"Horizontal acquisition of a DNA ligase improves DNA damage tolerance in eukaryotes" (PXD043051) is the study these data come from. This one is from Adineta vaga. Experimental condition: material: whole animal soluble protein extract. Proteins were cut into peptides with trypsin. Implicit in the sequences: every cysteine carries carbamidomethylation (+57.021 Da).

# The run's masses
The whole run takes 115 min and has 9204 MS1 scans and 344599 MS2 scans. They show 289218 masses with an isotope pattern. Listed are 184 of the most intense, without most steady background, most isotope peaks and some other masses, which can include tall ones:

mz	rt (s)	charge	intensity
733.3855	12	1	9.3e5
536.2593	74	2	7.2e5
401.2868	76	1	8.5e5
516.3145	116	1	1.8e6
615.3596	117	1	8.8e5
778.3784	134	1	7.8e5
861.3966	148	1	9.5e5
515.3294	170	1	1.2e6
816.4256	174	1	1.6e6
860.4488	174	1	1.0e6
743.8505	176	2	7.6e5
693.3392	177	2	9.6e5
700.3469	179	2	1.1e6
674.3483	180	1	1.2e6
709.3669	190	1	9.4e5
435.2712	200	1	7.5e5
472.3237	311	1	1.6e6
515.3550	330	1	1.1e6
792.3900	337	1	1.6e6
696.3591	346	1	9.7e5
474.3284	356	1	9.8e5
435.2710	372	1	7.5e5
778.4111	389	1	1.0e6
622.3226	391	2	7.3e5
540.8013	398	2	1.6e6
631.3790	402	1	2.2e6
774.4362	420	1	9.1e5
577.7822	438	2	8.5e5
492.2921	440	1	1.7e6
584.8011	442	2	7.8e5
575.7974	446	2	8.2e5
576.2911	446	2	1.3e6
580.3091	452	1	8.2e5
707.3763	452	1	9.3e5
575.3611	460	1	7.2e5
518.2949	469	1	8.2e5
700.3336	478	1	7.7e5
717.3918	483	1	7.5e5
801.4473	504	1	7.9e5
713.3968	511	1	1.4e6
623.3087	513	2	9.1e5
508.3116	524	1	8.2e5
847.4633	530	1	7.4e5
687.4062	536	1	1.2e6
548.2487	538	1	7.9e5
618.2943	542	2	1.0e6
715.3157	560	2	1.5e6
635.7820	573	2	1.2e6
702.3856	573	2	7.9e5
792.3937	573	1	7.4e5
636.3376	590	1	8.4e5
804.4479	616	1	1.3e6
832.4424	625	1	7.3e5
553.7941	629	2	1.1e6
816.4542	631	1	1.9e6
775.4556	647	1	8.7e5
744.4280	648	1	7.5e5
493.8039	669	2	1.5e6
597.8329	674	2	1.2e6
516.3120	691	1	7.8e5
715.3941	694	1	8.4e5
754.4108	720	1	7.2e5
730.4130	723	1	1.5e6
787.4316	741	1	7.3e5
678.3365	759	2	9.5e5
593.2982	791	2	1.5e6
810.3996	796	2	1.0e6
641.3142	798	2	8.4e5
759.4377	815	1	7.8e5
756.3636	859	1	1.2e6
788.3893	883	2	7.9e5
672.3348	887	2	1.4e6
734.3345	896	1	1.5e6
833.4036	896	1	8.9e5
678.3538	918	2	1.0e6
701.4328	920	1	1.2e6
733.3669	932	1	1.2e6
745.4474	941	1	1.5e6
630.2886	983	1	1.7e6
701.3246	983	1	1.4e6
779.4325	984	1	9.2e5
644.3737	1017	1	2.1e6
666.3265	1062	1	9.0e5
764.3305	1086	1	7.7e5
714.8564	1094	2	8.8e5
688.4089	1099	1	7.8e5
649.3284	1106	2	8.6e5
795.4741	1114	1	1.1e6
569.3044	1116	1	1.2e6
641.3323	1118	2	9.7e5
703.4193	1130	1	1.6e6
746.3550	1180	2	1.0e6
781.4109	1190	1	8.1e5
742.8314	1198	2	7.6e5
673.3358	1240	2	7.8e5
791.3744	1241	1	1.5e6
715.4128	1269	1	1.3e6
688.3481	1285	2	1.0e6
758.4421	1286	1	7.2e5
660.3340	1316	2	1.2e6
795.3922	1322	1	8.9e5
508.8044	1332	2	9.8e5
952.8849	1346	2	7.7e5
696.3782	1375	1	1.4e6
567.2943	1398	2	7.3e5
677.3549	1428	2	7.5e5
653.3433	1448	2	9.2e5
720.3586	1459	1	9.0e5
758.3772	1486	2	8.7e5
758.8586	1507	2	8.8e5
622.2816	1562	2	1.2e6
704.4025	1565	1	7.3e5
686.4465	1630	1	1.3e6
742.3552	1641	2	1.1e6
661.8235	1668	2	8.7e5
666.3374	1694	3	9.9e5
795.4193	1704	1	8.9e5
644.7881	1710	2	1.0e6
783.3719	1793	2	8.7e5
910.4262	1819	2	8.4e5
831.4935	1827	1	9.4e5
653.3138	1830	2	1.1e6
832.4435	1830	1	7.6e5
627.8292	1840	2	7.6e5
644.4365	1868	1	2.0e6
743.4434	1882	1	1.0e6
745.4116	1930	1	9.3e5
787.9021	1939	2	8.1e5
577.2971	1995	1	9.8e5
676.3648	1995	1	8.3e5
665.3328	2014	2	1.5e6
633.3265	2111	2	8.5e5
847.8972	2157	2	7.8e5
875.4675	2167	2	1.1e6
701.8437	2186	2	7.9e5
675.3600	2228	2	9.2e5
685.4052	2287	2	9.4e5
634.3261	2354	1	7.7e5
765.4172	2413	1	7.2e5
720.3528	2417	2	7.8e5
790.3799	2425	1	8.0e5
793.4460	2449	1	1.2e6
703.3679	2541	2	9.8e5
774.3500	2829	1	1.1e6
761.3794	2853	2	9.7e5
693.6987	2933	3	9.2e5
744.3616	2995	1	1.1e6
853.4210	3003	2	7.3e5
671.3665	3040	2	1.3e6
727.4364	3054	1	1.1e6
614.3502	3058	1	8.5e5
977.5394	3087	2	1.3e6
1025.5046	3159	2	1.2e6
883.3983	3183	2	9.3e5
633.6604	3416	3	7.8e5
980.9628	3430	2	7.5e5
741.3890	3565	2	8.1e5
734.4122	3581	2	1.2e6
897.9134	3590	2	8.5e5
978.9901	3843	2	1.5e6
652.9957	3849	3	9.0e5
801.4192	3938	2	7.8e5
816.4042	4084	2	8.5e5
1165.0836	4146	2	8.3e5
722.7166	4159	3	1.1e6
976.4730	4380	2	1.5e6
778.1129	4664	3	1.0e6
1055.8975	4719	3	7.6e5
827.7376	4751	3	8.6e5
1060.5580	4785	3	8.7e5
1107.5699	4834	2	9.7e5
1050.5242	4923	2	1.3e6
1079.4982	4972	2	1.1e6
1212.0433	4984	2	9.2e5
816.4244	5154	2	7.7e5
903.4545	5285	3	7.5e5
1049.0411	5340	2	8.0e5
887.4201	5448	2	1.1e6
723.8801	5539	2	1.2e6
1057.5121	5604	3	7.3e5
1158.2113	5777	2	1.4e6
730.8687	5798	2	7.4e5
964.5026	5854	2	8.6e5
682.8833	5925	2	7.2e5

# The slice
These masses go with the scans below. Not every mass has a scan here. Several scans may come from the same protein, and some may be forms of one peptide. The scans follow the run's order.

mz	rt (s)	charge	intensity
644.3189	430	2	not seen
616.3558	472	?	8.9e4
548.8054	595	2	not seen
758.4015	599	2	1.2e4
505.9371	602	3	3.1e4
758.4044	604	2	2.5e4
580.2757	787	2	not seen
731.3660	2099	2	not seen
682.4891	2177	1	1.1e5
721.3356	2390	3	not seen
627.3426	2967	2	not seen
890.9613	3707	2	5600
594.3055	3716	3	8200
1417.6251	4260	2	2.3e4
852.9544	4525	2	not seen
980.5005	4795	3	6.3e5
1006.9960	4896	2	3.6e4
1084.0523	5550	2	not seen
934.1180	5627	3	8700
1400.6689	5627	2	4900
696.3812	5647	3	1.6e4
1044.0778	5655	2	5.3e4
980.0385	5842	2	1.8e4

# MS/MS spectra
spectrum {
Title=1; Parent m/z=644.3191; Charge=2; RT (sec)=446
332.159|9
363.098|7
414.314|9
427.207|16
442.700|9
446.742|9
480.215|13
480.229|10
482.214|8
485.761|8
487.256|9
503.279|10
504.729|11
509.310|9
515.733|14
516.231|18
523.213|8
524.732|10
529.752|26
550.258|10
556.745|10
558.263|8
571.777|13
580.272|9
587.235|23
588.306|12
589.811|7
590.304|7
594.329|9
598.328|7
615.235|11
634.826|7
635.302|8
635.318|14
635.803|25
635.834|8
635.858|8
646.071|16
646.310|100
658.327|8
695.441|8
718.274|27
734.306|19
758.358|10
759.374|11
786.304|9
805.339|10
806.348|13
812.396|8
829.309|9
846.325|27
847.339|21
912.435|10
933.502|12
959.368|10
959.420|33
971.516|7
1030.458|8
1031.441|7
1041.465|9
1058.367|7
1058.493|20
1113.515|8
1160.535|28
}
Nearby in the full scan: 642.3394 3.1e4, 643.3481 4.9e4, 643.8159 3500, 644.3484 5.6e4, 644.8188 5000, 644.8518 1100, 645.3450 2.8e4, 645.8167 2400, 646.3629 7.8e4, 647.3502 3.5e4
Peptide: KTVLQMCHDR, probability 99%
Protein: DNA-directed RNA polymerases I, II, and III subunit RPABC1 (BJG266_LOCUS9289, A0A819QI35, Adineta steineri)
Ion assignments: 427.207 y3+, 480.215 y7++, 529.752 y8++, 580.272 y9++, 587.235 y4+, 635.318 prec-H2O++, 635.803 prec-NH3++, 718.274 y5+, 829.309 y6-NH3+, 846.325 y6+, 959.420 y7+, 1041.465 y8-NH3+, 1058.493 y8+, 1113.515 b9+

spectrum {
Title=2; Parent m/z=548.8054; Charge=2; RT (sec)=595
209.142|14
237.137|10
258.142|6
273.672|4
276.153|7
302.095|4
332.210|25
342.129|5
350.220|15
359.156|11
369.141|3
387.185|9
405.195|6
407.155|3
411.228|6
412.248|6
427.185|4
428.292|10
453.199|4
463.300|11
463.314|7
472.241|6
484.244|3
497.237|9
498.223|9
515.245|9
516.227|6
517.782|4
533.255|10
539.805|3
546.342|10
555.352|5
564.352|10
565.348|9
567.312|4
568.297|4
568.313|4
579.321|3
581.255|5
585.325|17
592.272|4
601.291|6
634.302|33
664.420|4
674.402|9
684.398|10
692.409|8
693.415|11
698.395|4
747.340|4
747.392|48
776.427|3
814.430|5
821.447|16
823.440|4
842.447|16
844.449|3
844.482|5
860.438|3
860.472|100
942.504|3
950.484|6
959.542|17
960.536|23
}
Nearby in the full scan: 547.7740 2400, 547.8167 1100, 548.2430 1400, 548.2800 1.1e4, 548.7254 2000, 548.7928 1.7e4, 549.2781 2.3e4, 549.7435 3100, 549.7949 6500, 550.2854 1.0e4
Peptide: HVILTQEEK, probability 99%
Protein: DNA-directed RNA polymerases I, II, and III subunit RPABC1 (BJG266_LOCUS9289, A0A819QI35, Adineta steineri)
Ion assignments: 209.142 a2+, 237.137 b2+, 258.142 y2-H2O+, 273.672 b5-H2O++, 276.153 y2+, 332.210 b3-H2O+, 350.220 b3+, 359.156 TQE internal, 387.185 y3-H2O+, 405.195 y3+, 411.228 b7++, 463.300 b4+, 472.241 LTQE internal, 515.245 y4-H2O+, 516.227 y4-NH3+, 533.255 y4+, 539.805 prec-H2O++, 546.342 b5-H2O+, 564.352 b5+, 634.302 y5+, 674.402 b6-H2O+, 692.409 b6+, 747.392 y6+, 821.447 b7+, 842.447 y7-H2O+, 860.472 y7+, 942.504 y8-NH3+, 950.484 b8+, 959.542 y8+

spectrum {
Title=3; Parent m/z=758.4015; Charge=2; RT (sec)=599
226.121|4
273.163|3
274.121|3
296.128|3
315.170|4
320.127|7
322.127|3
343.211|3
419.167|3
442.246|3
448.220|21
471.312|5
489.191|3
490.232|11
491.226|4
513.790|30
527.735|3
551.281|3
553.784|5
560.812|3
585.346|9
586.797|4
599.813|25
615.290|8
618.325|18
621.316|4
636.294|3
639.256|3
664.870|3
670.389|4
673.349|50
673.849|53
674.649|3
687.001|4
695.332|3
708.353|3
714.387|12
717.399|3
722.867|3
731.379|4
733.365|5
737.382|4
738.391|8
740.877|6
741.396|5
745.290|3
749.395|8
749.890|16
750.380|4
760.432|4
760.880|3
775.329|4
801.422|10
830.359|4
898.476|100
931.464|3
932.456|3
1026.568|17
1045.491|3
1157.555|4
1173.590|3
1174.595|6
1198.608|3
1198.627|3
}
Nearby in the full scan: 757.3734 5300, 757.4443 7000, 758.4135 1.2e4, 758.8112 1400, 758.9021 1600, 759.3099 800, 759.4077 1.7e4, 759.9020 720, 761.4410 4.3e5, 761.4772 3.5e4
Peptide: AVFGDKPSENKPAR, probability 99%
Protein: DNA-directed RNA polymerases I, II, and III subunit RPABC1 (BJG266_LOCUS9289, A0A819QI35, Adineta steineri)
Ion assignments: 320.127 FGD internal, 343.211 y3+, 448.220 FGDK internal, 471.312 y4+, 490.232 b5+, 513.790 y9++, 585.346 y5+, 599.813 y11++, 618.325 b6+, 673.349 y12++, 673.849 y12++ 13C, 714.387 y6+, 749.395 prec-H2O++, 749.890 prec-NH3++, 801.422 y7+, 898.476 y8+, 931.464 b9+, 1026.568 y9+, 1045.491 b10+, 1173.590 b11+, 1198.608 y11+

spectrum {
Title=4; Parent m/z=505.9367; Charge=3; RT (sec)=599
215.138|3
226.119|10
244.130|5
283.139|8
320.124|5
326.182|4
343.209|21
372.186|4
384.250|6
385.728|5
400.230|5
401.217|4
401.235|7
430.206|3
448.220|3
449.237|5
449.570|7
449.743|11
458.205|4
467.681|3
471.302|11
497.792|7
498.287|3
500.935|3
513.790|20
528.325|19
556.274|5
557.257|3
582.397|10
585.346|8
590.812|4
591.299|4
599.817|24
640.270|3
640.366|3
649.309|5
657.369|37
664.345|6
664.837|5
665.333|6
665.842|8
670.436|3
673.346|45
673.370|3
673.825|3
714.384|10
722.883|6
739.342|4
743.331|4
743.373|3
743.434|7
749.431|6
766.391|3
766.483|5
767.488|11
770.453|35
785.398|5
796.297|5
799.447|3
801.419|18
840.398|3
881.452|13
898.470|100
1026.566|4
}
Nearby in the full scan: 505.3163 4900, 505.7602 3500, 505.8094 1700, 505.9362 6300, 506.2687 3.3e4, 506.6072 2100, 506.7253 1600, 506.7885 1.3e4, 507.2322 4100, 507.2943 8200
Same neutral mass as scan 3, in a different charge state and at about the same time. Recurring here: that scan's y5+, y6+, y7+, y8+, y9+, y9++, y11++ and y12++.
Peptide: AVFGDKPSENKPAR, probability 99%
Protein: DNA-directed RNA polymerases I, II, and III subunit RPABC1 (BJG266_LOCUS9289, A0A819QI35, Adineta steineri)
Ion assignments: 244.130 DK internal, 320.124 FGD internal, 326.182 y3-NH3+, 343.209 y3+, 372.186 ENK internal, 401.217 y7++, 448.220 FGDK internal, 449.743 y8++, 471.302 y4+, 513.790 y9++, 556.274 PSENK internal, 585.346 y5+, 590.812 y11-H2O++, 591.299 y11-NH3++, 599.817 y11++, 664.345 y12-H2O++, 664.837 y12-NH3++, 665.333 y12-NH3++ 13C, 673.346 y12++, 714.384 y6+, 722.883 y13++, 785.398 b8-NH3+, 801.419 y7+, 881.452 y8-NH3+, 898.470 y8+, 1026.566 y9+

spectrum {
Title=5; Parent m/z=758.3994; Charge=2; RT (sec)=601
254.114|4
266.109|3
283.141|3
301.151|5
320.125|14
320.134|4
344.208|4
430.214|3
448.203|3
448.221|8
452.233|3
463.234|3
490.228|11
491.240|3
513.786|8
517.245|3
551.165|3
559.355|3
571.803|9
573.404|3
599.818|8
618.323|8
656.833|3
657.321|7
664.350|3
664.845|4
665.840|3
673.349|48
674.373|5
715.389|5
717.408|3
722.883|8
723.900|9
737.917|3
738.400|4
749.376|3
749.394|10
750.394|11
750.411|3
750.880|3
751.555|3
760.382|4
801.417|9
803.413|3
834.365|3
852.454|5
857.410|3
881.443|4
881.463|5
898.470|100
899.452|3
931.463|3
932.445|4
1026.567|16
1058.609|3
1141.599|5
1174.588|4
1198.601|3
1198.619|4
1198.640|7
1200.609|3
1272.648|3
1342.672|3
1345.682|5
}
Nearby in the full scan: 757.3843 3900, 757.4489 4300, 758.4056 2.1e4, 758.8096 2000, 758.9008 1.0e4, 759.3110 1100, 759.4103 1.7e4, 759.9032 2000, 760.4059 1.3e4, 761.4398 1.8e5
The same neutral mass as scan 4, at another charge and at about the same time. The peaks in common include that scan's y7+, y8+, y9+, y9++, y11++, y12++ and y13++.
Peptide: AVFGDKPSENKPAR, probability 99%
Protein: DNA-directed RNA polymerases I, II, and III subunit RPABC1 (BJG266_LOCUS9289, A0A819QI35, Adineta steineri)
Ion assignments: 301.151 GDK internal, 320.125 FGD internal, 448.221 FGDK internal, 490.228 b5+, 513.786 y9++, 599.818 y11++, 618.323 b6+, 664.350 y12-H2O++, 664.845 y12-NH3++, 673.349 y12++, 715.389 b7+, 722.883 y13++, 749.394 prec-H2O++, 801.417 y7+, 881.443 y8-NH3+, 898.470 y8+, 931.463 b9+, 1026.567 y9+, 1141.599 y10+, 1198.619 y11+, 1345.682 y12+

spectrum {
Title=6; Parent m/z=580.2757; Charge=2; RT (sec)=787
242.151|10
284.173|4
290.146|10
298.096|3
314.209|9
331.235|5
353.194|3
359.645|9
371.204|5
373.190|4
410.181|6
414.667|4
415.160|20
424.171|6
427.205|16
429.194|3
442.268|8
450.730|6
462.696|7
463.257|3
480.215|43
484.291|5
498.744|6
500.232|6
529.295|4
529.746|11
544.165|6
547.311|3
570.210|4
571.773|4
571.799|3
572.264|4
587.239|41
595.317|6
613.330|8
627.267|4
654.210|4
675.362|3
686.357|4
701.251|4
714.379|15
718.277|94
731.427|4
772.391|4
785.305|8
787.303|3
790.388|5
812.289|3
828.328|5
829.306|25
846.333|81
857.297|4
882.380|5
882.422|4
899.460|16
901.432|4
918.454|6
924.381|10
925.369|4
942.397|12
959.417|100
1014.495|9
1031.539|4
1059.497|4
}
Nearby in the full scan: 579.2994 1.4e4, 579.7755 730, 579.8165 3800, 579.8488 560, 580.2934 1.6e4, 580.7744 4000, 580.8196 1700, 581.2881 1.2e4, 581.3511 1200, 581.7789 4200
Compared with scan 1, the neutral mass is about 128.09 Da lighter. Shared peaks include scan 1's y3+, y4+, y5+, y6+, y7+, y7++ and y8++.
Peptide: TVLQMCHDR, probability 99%
Protein: DNA-directed RNA polymerases I, II, and III subunit RPABC1 (BJG266_LOCUS9289, A0A819QI35, Adineta steineri)
Ion assignments: 242.151 LQ internal, 290.146 y2+, 298.096 CH internal, 314.209 b3+, 359.645 y5++, 373.190 LQM internal, 410.181 y3-NH3+, 414.667 y6-H2O++, 415.160 y6-NH3++, 427.205 y3+, 442.268 b4+, 480.215 y7++, 529.746 y8++, 544.165 MCHD internal, 570.210 y4-NH3+, 587.239 y4+, 701.251 y5-NH3+, 718.277 y5+, 828.328 y6-H2O+, 829.306 y6-NH3+, 846.333 y6+, 942.397 y7-NH3+, 959.417 y7+

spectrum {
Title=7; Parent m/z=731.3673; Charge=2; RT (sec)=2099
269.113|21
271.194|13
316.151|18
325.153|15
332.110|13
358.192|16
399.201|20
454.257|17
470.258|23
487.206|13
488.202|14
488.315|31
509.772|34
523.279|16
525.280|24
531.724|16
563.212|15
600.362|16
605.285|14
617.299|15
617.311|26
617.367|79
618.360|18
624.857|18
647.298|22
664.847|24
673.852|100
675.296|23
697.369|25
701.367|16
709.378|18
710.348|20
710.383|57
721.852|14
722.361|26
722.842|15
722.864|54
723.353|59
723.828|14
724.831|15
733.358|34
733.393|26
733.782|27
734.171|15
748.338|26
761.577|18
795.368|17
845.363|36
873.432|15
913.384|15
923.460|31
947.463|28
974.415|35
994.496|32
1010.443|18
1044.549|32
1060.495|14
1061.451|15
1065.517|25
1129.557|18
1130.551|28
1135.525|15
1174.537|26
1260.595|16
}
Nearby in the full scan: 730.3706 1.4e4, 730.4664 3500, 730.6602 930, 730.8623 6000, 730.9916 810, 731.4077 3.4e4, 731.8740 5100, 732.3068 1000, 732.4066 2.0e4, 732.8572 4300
Peptide: unassigned

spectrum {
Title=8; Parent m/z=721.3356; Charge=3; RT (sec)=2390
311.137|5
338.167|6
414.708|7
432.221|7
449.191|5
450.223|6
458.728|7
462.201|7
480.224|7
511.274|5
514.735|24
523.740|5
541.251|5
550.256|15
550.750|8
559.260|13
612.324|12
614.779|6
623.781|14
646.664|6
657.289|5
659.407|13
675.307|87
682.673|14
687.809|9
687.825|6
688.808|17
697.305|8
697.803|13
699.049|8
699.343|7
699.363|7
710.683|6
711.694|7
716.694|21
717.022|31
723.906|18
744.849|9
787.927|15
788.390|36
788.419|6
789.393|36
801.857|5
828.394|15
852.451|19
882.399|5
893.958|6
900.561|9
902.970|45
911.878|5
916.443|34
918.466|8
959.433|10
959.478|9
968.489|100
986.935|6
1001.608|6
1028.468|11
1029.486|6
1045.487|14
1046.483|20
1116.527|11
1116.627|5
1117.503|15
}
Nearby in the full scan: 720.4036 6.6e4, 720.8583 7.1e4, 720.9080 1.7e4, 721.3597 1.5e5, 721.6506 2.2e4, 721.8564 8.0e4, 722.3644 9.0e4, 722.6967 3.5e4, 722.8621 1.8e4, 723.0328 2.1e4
Peptide: no reliable match

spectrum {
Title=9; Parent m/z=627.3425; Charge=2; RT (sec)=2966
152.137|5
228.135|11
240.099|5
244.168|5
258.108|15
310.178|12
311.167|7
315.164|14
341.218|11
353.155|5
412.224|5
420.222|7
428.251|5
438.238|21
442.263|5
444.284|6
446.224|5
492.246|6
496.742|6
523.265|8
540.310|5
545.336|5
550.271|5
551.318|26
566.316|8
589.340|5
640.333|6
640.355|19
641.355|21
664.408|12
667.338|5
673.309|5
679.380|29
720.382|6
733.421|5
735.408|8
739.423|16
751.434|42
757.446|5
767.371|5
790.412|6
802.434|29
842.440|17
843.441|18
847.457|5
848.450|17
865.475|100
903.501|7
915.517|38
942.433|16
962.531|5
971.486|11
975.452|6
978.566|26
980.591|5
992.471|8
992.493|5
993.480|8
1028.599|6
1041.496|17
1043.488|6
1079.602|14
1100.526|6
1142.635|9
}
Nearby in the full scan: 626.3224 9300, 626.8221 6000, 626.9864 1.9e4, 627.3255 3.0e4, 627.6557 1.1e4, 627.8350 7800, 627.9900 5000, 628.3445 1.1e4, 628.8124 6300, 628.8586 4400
Peptide: SSTINSLLQYK, probability 99%
Protein: Large subunit GTPase 1 homolog (EDS130_LOCUS840, A0A813MTH5, Adineta ricciae)
Ion assignments: 258.108 b3-H2O+, 310.178 y2+, 420.222 y3-H2O+, 428.251 INSL internal, 438.238 y3+, 540.310 y9++, 551.318 y4+, 664.408 y5+, 733.421 y6-H2O+, 751.434 y6+, 847.457 y7-H2O+, 848.450 y7-NH3+, 865.475 y7+, 978.566 y8+, 1079.602 y9+

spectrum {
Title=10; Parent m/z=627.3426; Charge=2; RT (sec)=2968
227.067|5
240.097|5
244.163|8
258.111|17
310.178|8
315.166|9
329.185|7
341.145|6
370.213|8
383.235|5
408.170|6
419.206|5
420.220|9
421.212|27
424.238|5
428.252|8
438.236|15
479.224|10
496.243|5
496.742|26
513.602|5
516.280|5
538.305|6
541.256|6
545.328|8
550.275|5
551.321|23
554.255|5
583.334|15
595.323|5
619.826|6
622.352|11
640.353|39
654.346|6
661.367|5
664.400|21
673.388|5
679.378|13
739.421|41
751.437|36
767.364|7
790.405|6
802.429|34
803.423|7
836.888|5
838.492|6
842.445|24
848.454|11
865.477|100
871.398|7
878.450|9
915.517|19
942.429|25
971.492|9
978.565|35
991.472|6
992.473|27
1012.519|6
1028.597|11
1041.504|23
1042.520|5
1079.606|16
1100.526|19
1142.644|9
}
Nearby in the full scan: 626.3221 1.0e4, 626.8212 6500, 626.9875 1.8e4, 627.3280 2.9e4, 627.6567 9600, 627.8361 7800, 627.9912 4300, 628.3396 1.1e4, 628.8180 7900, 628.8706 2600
The same precursor as scan 9 and at about the same time. Shared peaks include that scan's y2+, y3+, y4+, y5+, y6+, y7+, y8+ and y9+.
Peptide: SSTINSLLQYK, probability 99%
Protein: Large subunit GTPase 1 homolog (EDS130_LOCUS840, A0A813MTH5, Adineta ricciae)
Ion assignments: 258.111 b3-H2O+, 310.178 y2+, 315.166 INS internal, 329.185 TIN internal, 421.212 y3-NH3+, 424.238 y7-H2O++, 428.252 INSL internal, 438.236 y3+, 551.321 y4+, 664.400 y5+, 751.437 y6+, 848.454 y7-NH3+, 865.477 y7+, 978.565 y8+, 1079.606 y9+

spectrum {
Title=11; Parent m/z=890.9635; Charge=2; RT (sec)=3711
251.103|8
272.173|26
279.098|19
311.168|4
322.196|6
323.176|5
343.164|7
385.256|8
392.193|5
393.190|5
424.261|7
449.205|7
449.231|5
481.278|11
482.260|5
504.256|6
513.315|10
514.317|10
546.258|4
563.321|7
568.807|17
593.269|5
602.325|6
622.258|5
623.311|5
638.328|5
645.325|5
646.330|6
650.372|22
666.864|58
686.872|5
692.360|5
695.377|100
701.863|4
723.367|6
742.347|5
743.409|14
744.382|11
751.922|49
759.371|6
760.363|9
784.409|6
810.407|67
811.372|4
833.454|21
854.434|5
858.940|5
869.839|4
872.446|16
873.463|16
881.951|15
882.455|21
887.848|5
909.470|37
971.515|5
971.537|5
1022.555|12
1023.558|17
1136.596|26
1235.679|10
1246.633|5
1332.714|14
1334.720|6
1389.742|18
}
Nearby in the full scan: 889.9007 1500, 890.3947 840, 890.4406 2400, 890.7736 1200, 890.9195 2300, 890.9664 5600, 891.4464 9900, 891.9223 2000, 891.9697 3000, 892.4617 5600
Peptide: DYIGPVNLVCHQIPR, probability 99%
Protein: Large subunit GTPase 1 homolog (EDS130_LOCUS840, A0A813MTH5, Adineta ricciae)
Ion assignments: 251.103 a2+, 272.173 y2+, 279.098 b2+, 385.256 y3+, 449.205 b4+, 513.315 y4+, 546.258 b5+, 568.807 y9++, 645.325 b6+, 650.372 y5+, 666.864 y11++, 686.872 y12-NH3++, 695.377 y12++, 742.347 b7-NH3+, 743.409 y13-NH3++, 751.922 y13++, 759.371 b7+, 810.407 y6+, 833.454 y14++, 854.434 b8-H2O+, 872.446 b8+, 881.951 prec-H2O++, 882.455 prec-NH3++, 909.470 y7+, 971.515 b9+, 1022.555 y8+, 1136.596 y9+, 1235.679 y10+, 1332.714 y11+, 1389.742 y12+

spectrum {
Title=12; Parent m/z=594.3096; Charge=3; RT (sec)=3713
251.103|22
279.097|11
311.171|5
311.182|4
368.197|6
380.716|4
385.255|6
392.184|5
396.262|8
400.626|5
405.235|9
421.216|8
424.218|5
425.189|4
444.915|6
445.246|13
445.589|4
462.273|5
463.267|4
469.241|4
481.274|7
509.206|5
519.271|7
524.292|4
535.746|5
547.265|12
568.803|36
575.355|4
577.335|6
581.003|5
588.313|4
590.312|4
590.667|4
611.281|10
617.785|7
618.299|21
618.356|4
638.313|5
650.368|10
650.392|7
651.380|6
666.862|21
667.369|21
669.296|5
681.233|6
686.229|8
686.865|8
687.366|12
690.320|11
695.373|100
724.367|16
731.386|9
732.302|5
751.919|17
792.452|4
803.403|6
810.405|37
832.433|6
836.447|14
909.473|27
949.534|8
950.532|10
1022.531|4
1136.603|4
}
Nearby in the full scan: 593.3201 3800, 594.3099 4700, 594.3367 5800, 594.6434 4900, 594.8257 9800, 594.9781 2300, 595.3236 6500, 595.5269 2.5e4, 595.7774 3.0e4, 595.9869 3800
The same neutral mass as scan 11, at another charge and at about the same time. The peaks in common include that scan's y5+, y6+, y7+, y9+, y9++, y11++, y12++ and y13++.
Peptide: DYIGPVNLVCHQIPR, probability 99%
Protein: Large subunit GTPase 1 homolog (EDS130_LOCUS840, A0A813MTH5, Adineta ricciae)
Ion assignments: 251.103 a2+, 279.097 b2+, 311.171 PVN internal, 385.255 y3+, 392.184 b3+, 568.803 y9++, 588.313 prec-H2O+++, 650.368 y5+, 666.862 y11++, 667.369 y11++ 13C, 686.865 y12-NH3++, 687.366 y12-NH3++ 13C, 690.320 b12-NH3++, 695.373 y12++, 751.919 y13++, 810.405 y6+, 909.473 y7+, 1136.603 y9+

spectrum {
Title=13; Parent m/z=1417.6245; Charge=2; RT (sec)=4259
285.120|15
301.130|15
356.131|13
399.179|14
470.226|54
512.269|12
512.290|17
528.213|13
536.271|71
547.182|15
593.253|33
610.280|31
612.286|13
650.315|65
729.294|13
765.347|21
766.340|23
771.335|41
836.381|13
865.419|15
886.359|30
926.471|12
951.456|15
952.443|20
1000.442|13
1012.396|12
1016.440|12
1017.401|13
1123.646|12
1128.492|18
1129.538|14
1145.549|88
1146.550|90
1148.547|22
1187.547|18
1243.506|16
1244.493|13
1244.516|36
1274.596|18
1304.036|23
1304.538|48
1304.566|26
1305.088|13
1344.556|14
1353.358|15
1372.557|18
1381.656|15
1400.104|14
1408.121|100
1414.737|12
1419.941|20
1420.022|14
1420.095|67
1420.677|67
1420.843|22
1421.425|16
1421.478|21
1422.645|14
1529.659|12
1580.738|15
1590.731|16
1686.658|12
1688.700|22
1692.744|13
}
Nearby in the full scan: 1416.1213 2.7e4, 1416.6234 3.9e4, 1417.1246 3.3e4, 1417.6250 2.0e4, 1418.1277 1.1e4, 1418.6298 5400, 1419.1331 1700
Peptide: not identified

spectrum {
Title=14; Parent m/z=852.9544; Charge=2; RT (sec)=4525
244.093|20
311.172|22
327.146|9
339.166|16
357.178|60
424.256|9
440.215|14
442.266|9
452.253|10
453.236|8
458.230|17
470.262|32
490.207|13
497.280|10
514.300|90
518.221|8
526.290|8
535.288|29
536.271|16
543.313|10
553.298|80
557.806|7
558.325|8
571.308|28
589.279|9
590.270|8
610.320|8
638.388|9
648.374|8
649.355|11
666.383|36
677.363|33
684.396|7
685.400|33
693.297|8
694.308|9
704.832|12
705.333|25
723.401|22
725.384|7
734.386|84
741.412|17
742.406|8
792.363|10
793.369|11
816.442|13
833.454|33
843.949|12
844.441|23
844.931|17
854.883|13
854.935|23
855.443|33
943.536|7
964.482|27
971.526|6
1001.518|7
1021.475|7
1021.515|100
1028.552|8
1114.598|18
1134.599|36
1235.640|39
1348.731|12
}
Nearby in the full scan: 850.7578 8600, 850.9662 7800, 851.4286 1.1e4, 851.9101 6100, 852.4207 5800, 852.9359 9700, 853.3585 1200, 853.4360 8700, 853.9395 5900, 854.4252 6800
Peptide: ENILTIGMVGYPNVGK, probability 99%
Protein: Large subunit GTPase 1 homolog (EDS130_LOCUS840, A0A813MTH5, Adineta ricciae)
Ion assignments: 244.093 b2+, 311.172 PNV internal, 339.166 b3-H2O+, 357.178 b3+, 442.266 a4+, 452.253 b4-H2O+, 453.236 b4-NH3+, 470.262 b4+, 514.300 y5+, 543.313 a5+, 553.298 b5-H2O+, 571.308 b5+, 666.383 b6-H2O+, 677.363 y6+, 684.396 b6+, 723.401 b7-H2O+, 734.386 y7+, 741.412 b7+, 833.454 y8+, 843.949 prec-H2O++, 844.441 prec-NH3++, 943.536 a9+, 971.526 b9+, 1021.515 y10+, 1028.552 b10+, 1134.599 y11+, 1235.640 y12+, 1348.731 y13+

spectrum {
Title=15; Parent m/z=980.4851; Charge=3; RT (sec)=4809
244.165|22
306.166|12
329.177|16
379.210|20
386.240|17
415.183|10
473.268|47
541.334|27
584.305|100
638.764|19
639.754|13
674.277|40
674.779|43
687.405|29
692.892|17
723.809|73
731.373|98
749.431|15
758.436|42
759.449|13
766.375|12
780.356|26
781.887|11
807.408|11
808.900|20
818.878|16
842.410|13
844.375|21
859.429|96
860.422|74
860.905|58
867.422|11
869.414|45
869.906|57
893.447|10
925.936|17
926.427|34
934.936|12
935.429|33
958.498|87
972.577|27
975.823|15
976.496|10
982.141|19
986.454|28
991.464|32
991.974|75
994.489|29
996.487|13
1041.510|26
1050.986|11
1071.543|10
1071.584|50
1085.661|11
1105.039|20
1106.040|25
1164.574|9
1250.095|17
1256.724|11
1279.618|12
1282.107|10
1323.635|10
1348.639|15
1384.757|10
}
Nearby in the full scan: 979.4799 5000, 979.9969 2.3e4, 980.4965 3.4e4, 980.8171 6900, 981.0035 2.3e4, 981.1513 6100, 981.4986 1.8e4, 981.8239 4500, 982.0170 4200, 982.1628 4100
Peptide: SQLIVMVAHNDDPTDTMIVQFPDQPK, probability 90%
Protein: a variant or close relative of DNA-directed RNA polymerases I, II, and III subunit RPABC1 (BJG266_LOCUS9289, A0A819QI35, Adineta steineri)
Ion assignments: 244.165 y2+, 329.177 b3+, 415.183 PTDT internal, 541.334 b5+, 584.305 y5+, 731.373 y6+, 808.900 y14++, 818.878 b15++, 842.410 y7-NH3+, 859.429 y7+, 860.905 b16-NH3++, 869.414 b16++, 925.936 b17-H2O++, 926.427 b17-NH3++, 934.936 b17++, 958.498 y8+, 991.464 b18++, 1071.584 y9+, 1105.039 b20++, 1323.635 b12+, 1348.639 b24++

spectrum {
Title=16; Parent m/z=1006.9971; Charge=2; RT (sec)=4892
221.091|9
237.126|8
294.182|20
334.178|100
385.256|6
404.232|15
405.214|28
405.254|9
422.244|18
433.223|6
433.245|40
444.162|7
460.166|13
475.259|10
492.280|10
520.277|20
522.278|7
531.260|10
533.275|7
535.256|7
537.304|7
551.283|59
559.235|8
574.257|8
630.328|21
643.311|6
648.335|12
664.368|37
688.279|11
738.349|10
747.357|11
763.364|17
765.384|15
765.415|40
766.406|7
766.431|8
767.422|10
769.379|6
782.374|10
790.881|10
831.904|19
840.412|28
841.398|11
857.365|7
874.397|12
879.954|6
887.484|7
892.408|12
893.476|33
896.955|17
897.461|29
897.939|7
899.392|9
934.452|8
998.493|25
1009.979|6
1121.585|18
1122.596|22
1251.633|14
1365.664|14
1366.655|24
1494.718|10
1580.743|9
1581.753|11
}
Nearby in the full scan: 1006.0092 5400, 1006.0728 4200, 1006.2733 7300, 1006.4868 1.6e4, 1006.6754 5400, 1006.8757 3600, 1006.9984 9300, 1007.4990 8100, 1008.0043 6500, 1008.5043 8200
Peptide: GYLVSQDELDQTLEQFK, probability 99%
Protein: DNA-directed RNA polymerases I, II, and III subunit RPABC1 (BJG266_LOCUS9289, A0A819QI35, Adineta steineri)
Ion assignments: 221.091 b2+, 294.182 y2+, 334.178 b3+, 404.232 y3-H2O+, 405.214 y3-NH3+, 405.254 a4+, 422.244 y3+, 433.245 b4+, 460.166 SQDE internal, 492.280 a5+, 520.277 b5+, 533.275 y4-H2O+, 551.283 y4+, 630.328 b6-H2O+, 648.335 b6+, 664.368 y5+, 738.349 y12-H2O++, 747.357 y12++, 763.364 b7+, 765.415 y6+, 790.881 y13++, 831.904 y14-NH3++, 840.412 y14++, 874.397 b8-H2O+, 892.408 b8+, 893.476 y7+, 896.955 y15++, 897.461 y15++ 13C, 998.493 prec-NH3++, 1121.585 y9+, 1122.596 y9+ 13C, 1365.664 y11+, 1580.743 y13+, 1581.753 y13+ 13C

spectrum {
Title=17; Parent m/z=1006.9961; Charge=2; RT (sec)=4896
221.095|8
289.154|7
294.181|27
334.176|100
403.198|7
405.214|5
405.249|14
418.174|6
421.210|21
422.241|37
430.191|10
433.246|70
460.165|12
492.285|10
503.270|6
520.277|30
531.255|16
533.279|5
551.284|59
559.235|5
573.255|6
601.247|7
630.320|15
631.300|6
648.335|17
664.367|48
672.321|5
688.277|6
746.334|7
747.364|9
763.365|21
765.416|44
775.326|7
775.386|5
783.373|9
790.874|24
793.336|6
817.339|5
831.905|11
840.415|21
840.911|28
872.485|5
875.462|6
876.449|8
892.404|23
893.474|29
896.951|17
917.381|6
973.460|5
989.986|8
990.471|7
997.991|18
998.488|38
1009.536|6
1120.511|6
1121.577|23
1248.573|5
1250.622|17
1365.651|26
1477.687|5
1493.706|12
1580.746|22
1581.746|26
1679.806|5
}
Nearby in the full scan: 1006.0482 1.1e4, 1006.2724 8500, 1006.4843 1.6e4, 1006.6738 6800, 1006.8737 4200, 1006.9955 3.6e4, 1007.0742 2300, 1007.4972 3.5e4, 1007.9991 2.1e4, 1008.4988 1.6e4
Same precursor as scan 16 and at about the same time. Recurring here: scan 16's y7+, y9+, y11+, y12++, y13+, y13++, y14++ and y15++.
Peptide: GYLVSQDELDQTLEQFK, probability 99%
Protein: DNA-directed RNA polymerases I, II, and III subunit RPABC1 (BJG266_LOCUS9289, A0A819QI35, Adineta steineri)
Ion assignments: 221.095 b2+, 294.181 y2+, 334.176 b3+, 405.214 y3-NH3+, 405.249 a4+, 422.241 y3+, 430.191 VSQD internal, 433.246 b4+, 460.165 SQDE internal, 492.285 a5+, 520.277 b5+, 533.279 y4-H2O+, 551.284 y4+, 630.320 b6-H2O+, 631.300 b6-NH3+, 648.335 b6+, 664.367 y5+, 746.334 b7-NH3+, 747.364 y12++, 763.365 b7+, 765.416 y6+, 790.874 y13++, 831.905 y14-NH3++, 840.415 y14++, 840.911 y14++ 13C, 875.462 y7-H2O+, 876.449 y7-NH3+, 892.404 b8+, 893.474 y7+, 896.951 y15++, 997.991 prec-H2O++, 998.488 prec-NH3++, 1120.511 b10+, 1121.577 y9+, 1248.573 b11+, 1250.622 y10+, 1365.651 y11+, 1493.706 y12+, 1580.746 y13+, 1581.746 y13+ 13C, 1679.806 y14+

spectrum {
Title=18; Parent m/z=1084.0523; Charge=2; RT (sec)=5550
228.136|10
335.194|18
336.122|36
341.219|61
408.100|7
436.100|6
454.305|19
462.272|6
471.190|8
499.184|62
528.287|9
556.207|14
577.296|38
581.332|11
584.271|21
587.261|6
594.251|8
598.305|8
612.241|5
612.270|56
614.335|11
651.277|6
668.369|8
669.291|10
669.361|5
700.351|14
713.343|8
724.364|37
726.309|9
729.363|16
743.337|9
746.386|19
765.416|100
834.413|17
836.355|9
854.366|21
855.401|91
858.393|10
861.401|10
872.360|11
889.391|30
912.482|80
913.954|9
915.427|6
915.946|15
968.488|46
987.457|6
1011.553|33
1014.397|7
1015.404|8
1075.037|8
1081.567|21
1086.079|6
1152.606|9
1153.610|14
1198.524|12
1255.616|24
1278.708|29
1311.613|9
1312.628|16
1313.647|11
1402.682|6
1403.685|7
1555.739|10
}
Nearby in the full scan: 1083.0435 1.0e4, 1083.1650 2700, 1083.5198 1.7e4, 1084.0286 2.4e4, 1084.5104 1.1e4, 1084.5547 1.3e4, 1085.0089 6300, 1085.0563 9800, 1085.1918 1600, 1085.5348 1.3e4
Peptide: NLLLCDCPGLVFPSFVSTK, probability 99%
Protein: Large subunit GTPase 1 homolog (EDS130_LOCUS840, A0A813MTH5, Adineta ricciae)
Ion assignments: 228.136 b2+, 335.194 y3+, 341.219 b3+, 436.100 CDC internal, 454.305 b4+, 581.332 y5+, 614.335 b5+, 668.369 y6+, 729.363 b6+, 765.416 y7+, 861.401 a7+, 872.360 b7-NH3+, 889.391 b7+, 912.482 y8+, 913.954 y16++, 1011.553 y9+, 1075.037 prec-H2O++, 1255.616 b11+, 1278.708 y12+, 1402.682 b12+, 1403.685 b12+ 13C
Likely interfering peptide: DGYYIGGQCAIIMFDVTSR [z=2] - 336.122 b3+, 499.184 b4+, 577.296 y5+, 612.270 b5+, 669.291 b6+, 724.364 y6+, 726.309 b7+, 854.366 b8+, 855.401 y7+, 968.488 y8+, 1014.397 b9+, 1081.567 y9+, 1152.606 y10+, 1198.524 b11+, 1311.613 b12+

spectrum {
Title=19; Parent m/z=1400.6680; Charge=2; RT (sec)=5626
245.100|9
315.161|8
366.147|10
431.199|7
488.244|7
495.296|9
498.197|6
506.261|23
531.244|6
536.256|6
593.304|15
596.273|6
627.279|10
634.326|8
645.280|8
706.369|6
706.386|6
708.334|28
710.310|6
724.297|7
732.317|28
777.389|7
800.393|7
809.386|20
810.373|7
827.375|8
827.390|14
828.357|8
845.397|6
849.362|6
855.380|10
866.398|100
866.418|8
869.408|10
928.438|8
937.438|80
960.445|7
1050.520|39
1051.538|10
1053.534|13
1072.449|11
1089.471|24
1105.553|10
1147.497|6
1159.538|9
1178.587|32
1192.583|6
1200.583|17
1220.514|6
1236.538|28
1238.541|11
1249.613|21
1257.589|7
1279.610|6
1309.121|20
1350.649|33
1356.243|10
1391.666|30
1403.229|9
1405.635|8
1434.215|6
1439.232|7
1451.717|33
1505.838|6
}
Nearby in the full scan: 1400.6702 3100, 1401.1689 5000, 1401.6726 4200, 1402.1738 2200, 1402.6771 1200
Peptide: SVTDQNSLDEFLTTAQLAGTDFAAER, probability 99%
Protein: Large subunit GTPase 1 homolog (EDS130_LOCUS840, A0A813MTH5, Adineta ricciae)
Ion assignments: 531.244 b5+, 593.304 y5+, 627.279 b6-H2O+, 645.280 b6+, 708.334 y6+, 732.317 b7+, 809.386 y7+, 827.390 b8-H2O+, 828.357 b8-NH3+, 845.397 b8+, 849.362 y8-NH3+, 866.398 y8+, 937.438 y9+, 960.445 b9+, 1050.520 y10+, 1072.449 b10-NH3+, 1089.471 b10+, 1178.587 y11+, 1236.538 b11+, 1249.613 y12+, 1350.649 y13+, 1391.666 prec-H2O++, 1451.717 y14+

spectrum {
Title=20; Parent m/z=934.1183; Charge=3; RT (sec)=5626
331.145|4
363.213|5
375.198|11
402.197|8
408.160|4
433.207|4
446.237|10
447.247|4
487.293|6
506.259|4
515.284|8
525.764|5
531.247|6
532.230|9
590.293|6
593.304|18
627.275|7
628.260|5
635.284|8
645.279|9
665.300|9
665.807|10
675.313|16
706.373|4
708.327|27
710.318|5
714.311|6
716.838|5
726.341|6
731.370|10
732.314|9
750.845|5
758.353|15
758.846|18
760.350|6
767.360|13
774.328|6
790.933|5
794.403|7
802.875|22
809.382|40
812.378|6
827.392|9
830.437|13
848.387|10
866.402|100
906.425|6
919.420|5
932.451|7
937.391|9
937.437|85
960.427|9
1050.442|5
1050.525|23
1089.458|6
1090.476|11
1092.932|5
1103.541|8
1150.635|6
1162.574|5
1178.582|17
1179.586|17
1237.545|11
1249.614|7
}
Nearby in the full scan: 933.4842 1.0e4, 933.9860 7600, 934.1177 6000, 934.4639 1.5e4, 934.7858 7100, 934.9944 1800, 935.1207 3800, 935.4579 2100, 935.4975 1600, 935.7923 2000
Same neutral mass as scan 19, at another charge and at about the same time. The peaks in common include that scan's y5+, y6+, y7+, y8+, y9+, y10+, y11+ and y12+.
Peptide: SVTDQNSLDEFLTTAQLAGTDFAAER, probability 99%
Protein: Large subunit GTPase 1 homolog (EDS130_LOCUS840, A0A813MTH5, Adineta ricciae)
Ion assignments: 375.198 y3+, 402.197 TTAQ internal, 446.237 y4+, 525.764 y10++, 531.247 b5+, 593.304 y5+, 627.275 b6-H2O+, 628.260 b6-NH3+, 645.279 b6+, 708.327 y6+, 714.311 b7-H2O+, 732.314 b7+, 809.382 y7+, 827.392 b8-H2O+, 848.387 y8-H2O+, 866.402 y8+, 919.420 y9-H2O+, 937.437 y9+, 960.427 b9+, 1050.525 y10+, 1089.458 b10+, 1178.582 y11+, 1179.586 y11+ 13C, 1249.614 y12+
Likely interfering peptide: MFELELSWVGQLNDGK [z=2] - 408.160 b3+, 433.207 y4+, 731.370 y7+, 830.437 y8+, 1103.541 y10+

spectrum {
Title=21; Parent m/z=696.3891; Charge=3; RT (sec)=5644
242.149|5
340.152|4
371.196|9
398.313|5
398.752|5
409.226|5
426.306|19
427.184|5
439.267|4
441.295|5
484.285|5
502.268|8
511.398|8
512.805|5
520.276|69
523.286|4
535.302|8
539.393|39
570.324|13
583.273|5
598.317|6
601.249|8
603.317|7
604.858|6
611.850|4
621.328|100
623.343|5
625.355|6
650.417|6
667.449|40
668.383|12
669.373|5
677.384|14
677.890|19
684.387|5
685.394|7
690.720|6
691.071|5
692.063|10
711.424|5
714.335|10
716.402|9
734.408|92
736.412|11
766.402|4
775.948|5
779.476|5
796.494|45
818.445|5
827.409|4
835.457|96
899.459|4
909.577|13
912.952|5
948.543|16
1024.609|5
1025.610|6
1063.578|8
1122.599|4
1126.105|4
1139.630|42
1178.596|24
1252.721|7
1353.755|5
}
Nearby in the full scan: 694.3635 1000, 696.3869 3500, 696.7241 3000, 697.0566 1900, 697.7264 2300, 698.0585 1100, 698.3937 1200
Peptide: KLALLQEIDDLTLTPFEK, probability 99%
Protein: Large subunit GTPase 1 homolog (EDS130_LOCUS840, A0A813MTH5, Adineta ricciae)
Ion assignments: 242.149 LQ internal, 371.196 LQE internal, 398.313 a4+, 398.752 b7++, 409.226 y7-H2O++, 426.306 b4+, 502.268 y4-H2O+, 511.398 a5+, 512.805 b9++, 520.276 y4+, 523.286 y9-H2O++, 539.393 b5+, 570.324 b10++, 603.317 y5-H2O+, 621.328 y5+, 650.417 b6-NH3+, 667.449 b6+, 668.383 b12-H2O++, 677.384 b12++, 677.890 b12++ 13C, 690.720 prec-NH3+++, 716.402 y6-H2O+, 734.408 y6+, 775.948 b14-NH3++, 779.476 b7-NH3+, 796.494 b7+, 835.457 y7+, 909.577 b8+, 948.543 y8+, 1024.609 b9+, 1025.610 b9+ 13C, 1063.578 y9+, 1122.599 b10-NH3+, 1139.630 b10+, 1178.596 y10+, 1252.721 b11+, 1353.755 b12+

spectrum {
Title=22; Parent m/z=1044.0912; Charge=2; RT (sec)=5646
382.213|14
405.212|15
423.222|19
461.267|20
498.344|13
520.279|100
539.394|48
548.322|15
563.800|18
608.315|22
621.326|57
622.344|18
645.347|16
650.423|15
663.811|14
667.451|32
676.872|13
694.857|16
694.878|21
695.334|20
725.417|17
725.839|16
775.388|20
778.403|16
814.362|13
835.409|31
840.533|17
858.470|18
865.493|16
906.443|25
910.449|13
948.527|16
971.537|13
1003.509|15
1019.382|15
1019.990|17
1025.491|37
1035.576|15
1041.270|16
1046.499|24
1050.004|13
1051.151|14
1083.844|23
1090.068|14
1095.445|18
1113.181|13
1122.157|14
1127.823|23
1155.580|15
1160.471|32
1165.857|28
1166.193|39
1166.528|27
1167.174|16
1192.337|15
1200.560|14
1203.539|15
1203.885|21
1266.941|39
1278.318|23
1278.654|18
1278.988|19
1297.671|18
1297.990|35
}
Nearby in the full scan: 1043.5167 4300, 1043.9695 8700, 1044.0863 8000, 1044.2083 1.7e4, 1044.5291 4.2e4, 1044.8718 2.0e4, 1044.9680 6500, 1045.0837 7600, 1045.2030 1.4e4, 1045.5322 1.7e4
Same neutral mass as scan 21, in a different charge state and at about the same time. The peaks in common include scan 21's b5+, b6+, y4+, y5+ and y8+.
Peptide: KLALLQEIDDLTLTPFEK, probability 90%
Protein: Large subunit GTPase 1 homolog (EDS130_LOCUS840, A0A813MTH5, Adineta ricciae)
Ion assignments: 405.212 y3-H2O+, 423.222 y3+, 520.279 y4+, 539.394 b5+, 621.326 y5+, 650.423 b6-NH3+, 667.451 b6+, 725.417 b13-NH3++, 948.527 y8+, 971.537 y17-NH3++, 1035.576 prec-NH3++

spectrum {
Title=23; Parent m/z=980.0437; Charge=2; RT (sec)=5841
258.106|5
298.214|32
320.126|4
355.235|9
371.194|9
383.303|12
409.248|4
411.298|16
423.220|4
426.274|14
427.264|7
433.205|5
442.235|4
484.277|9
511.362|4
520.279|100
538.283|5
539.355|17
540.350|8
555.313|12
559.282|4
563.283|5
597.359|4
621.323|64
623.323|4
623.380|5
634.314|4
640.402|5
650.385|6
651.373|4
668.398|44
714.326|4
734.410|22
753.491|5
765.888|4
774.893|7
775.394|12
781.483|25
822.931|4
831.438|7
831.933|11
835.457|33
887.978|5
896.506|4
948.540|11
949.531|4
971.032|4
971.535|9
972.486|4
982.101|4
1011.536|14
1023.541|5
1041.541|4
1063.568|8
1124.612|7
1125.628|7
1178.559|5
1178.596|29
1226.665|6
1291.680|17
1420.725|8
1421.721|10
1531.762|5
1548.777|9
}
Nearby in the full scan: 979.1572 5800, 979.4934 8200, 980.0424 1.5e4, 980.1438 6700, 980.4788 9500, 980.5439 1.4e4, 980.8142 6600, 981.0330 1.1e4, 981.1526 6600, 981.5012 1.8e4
Compared with scan 21, this peptide measures about 128.07 Da lighter. Shared peaks include that scan's y4+, y5+, y6+, y7+, y8+, y9+ and y10+. Moved by the same mass: scan 21's b10+ to 1011.536 (b9+ here).
Peptide: LALLQEIDDLTLTPFEK, probability 99%
Protein: Large subunit GTPase 1 homolog (EDS130_LOCUS840, A0A813MTH5, Adineta ricciae)
Ion assignments: 298.214 b3+, 355.235 LLQ internal, 371.194 LQE internal, 383.303 a4+, 411.298 b4+, 423.220 y3+, 426.274 ALLQ internal, 484.277 LLQE internal, 511.362 a5+, 520.279 y4+, 539.355 b5+, 621.323 y5+, 640.402 a6+, 650.385 b6-H2O+, 651.373 b6-NH3+, 668.398 b6+, 734.410 y6+, 753.491 a7+, 765.888 y13-H2O++, 774.893 y13++, 775.394 y13++ 13C, 781.483 b7+, 822.931 y14-NH3++, 831.438 y14++, 831.933 y14++ 13C, 835.457 y7+, 887.978 y15++, 896.506 b8+, 948.540 y8+, 971.032 prec-H2O++, 971.535 prec-NH3++, 1011.536 b9+, 1063.568 y9+, 1124.612 b10+, 1178.596 y10+, 1291.680 y11+, 1420.725 y12+, 1421.721 y12+ 13C, 1531.762 y13-NH3+, 1548.777 y13+

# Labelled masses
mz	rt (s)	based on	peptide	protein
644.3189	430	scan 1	KTVLQMCHDR	DNA-directed RNA polymerases I, II, and III subunit RPABC1 (A0A819QI35)
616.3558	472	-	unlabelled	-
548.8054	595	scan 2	HVILTQEEK	DNA-directed RNA polymerases I, II, and III subunit RPABC1 (A0A819QI35)
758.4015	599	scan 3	AVFGDKPSENKPAR	DNA-directed RNA polymerases I, II, and III subunit RPABC1 (A0A819QI35)
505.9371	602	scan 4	AVFGDKPSENKPAR	DNA-directed RNA polymerases I, II, and III subunit RPABC1 (A0A819QI35)
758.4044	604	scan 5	AVFGDKPSENKPAR	DNA-directed RNA polymerases I, II, and III subunit RPABC1 (A0A819QI35)
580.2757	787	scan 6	TVLQMCHDR	DNA-directed RNA polymerases I, II, and III subunit RPABC1 (A0A819QI35)
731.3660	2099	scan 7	unlabelled	-
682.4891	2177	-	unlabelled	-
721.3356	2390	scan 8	unlabelled	-
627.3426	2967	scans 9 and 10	SSTINSLLQYK	Large subunit GTPase 1 homolog (A0A813MTH5)
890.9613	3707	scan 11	DYIGPVNLVCHQIPR	Large subunit GTPase 1 homolog (A0A813MTH5)
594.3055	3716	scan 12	DYIGPVNLVCHQIPR	Large subunit GTPase 1 homolog (A0A813MTH5)
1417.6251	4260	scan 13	unlabelled	-
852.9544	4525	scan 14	ENILTIGMVGYPNVGK	Large subunit GTPase 1 homolog (A0A813MTH5)
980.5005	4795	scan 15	SQLIVMVAHNDDPTDTMIVQFPDQPK	a variant or close relative of DNA-directed RNA polymerases I, II, and III subunit RPABC1 (A0A819QI35)
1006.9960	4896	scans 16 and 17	GYLVSQDELDQTLEQFK	DNA-directed RNA polymerases I, II, and III subunit RPABC1 (A0A819QI35)
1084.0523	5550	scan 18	NLLLCDCPGLVFPSFVSTK	Large subunit GTPase 1 homolog (A0A813MTH5)
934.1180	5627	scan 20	SVTDQNSLDEFLTTAQLAGTDFAAER	Large subunit GTPase 1 homolog (A0A813MTH5)
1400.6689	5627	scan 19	SVTDQNSLDEFLTTAQLAGTDFAAER	Large subunit GTPase 1 homolog (A0A813MTH5)
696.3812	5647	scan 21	KLALLQEIDDLTLTPFEK	Large subunit GTPase 1 homolog (A0A813MTH5)
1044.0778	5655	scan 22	KLALLQEIDDLTLTPFEK	Large subunit GTPase 1 homolog (A0A813MTH5)
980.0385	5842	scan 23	LALLQEIDDLTLTPFEK	Large subunit GTPase 1 homolog (A0A813MTH5)

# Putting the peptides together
- Scans 1, 2, 3, 4, 5, 6, 15, 16 and 17: 6 peptides of DNA-directed RNA polymerases I, II, and III subunit RPABC1 (BJG266_LOCUS9289, A0A819QI35, Adineta steineri) or of its close relatives.
- Scans 9, 10, 11, 12, 14, 18, 19, 20, 21, 22 and 23: 7 peptides of Large subunit GTPase 1 homolog (EDS130_LOCUS840, A0A813MTH5, Adineta ricciae). These scans cover residues 49-74, 139-156, 396-422, 444-462 and 478-492 of its 682 residues.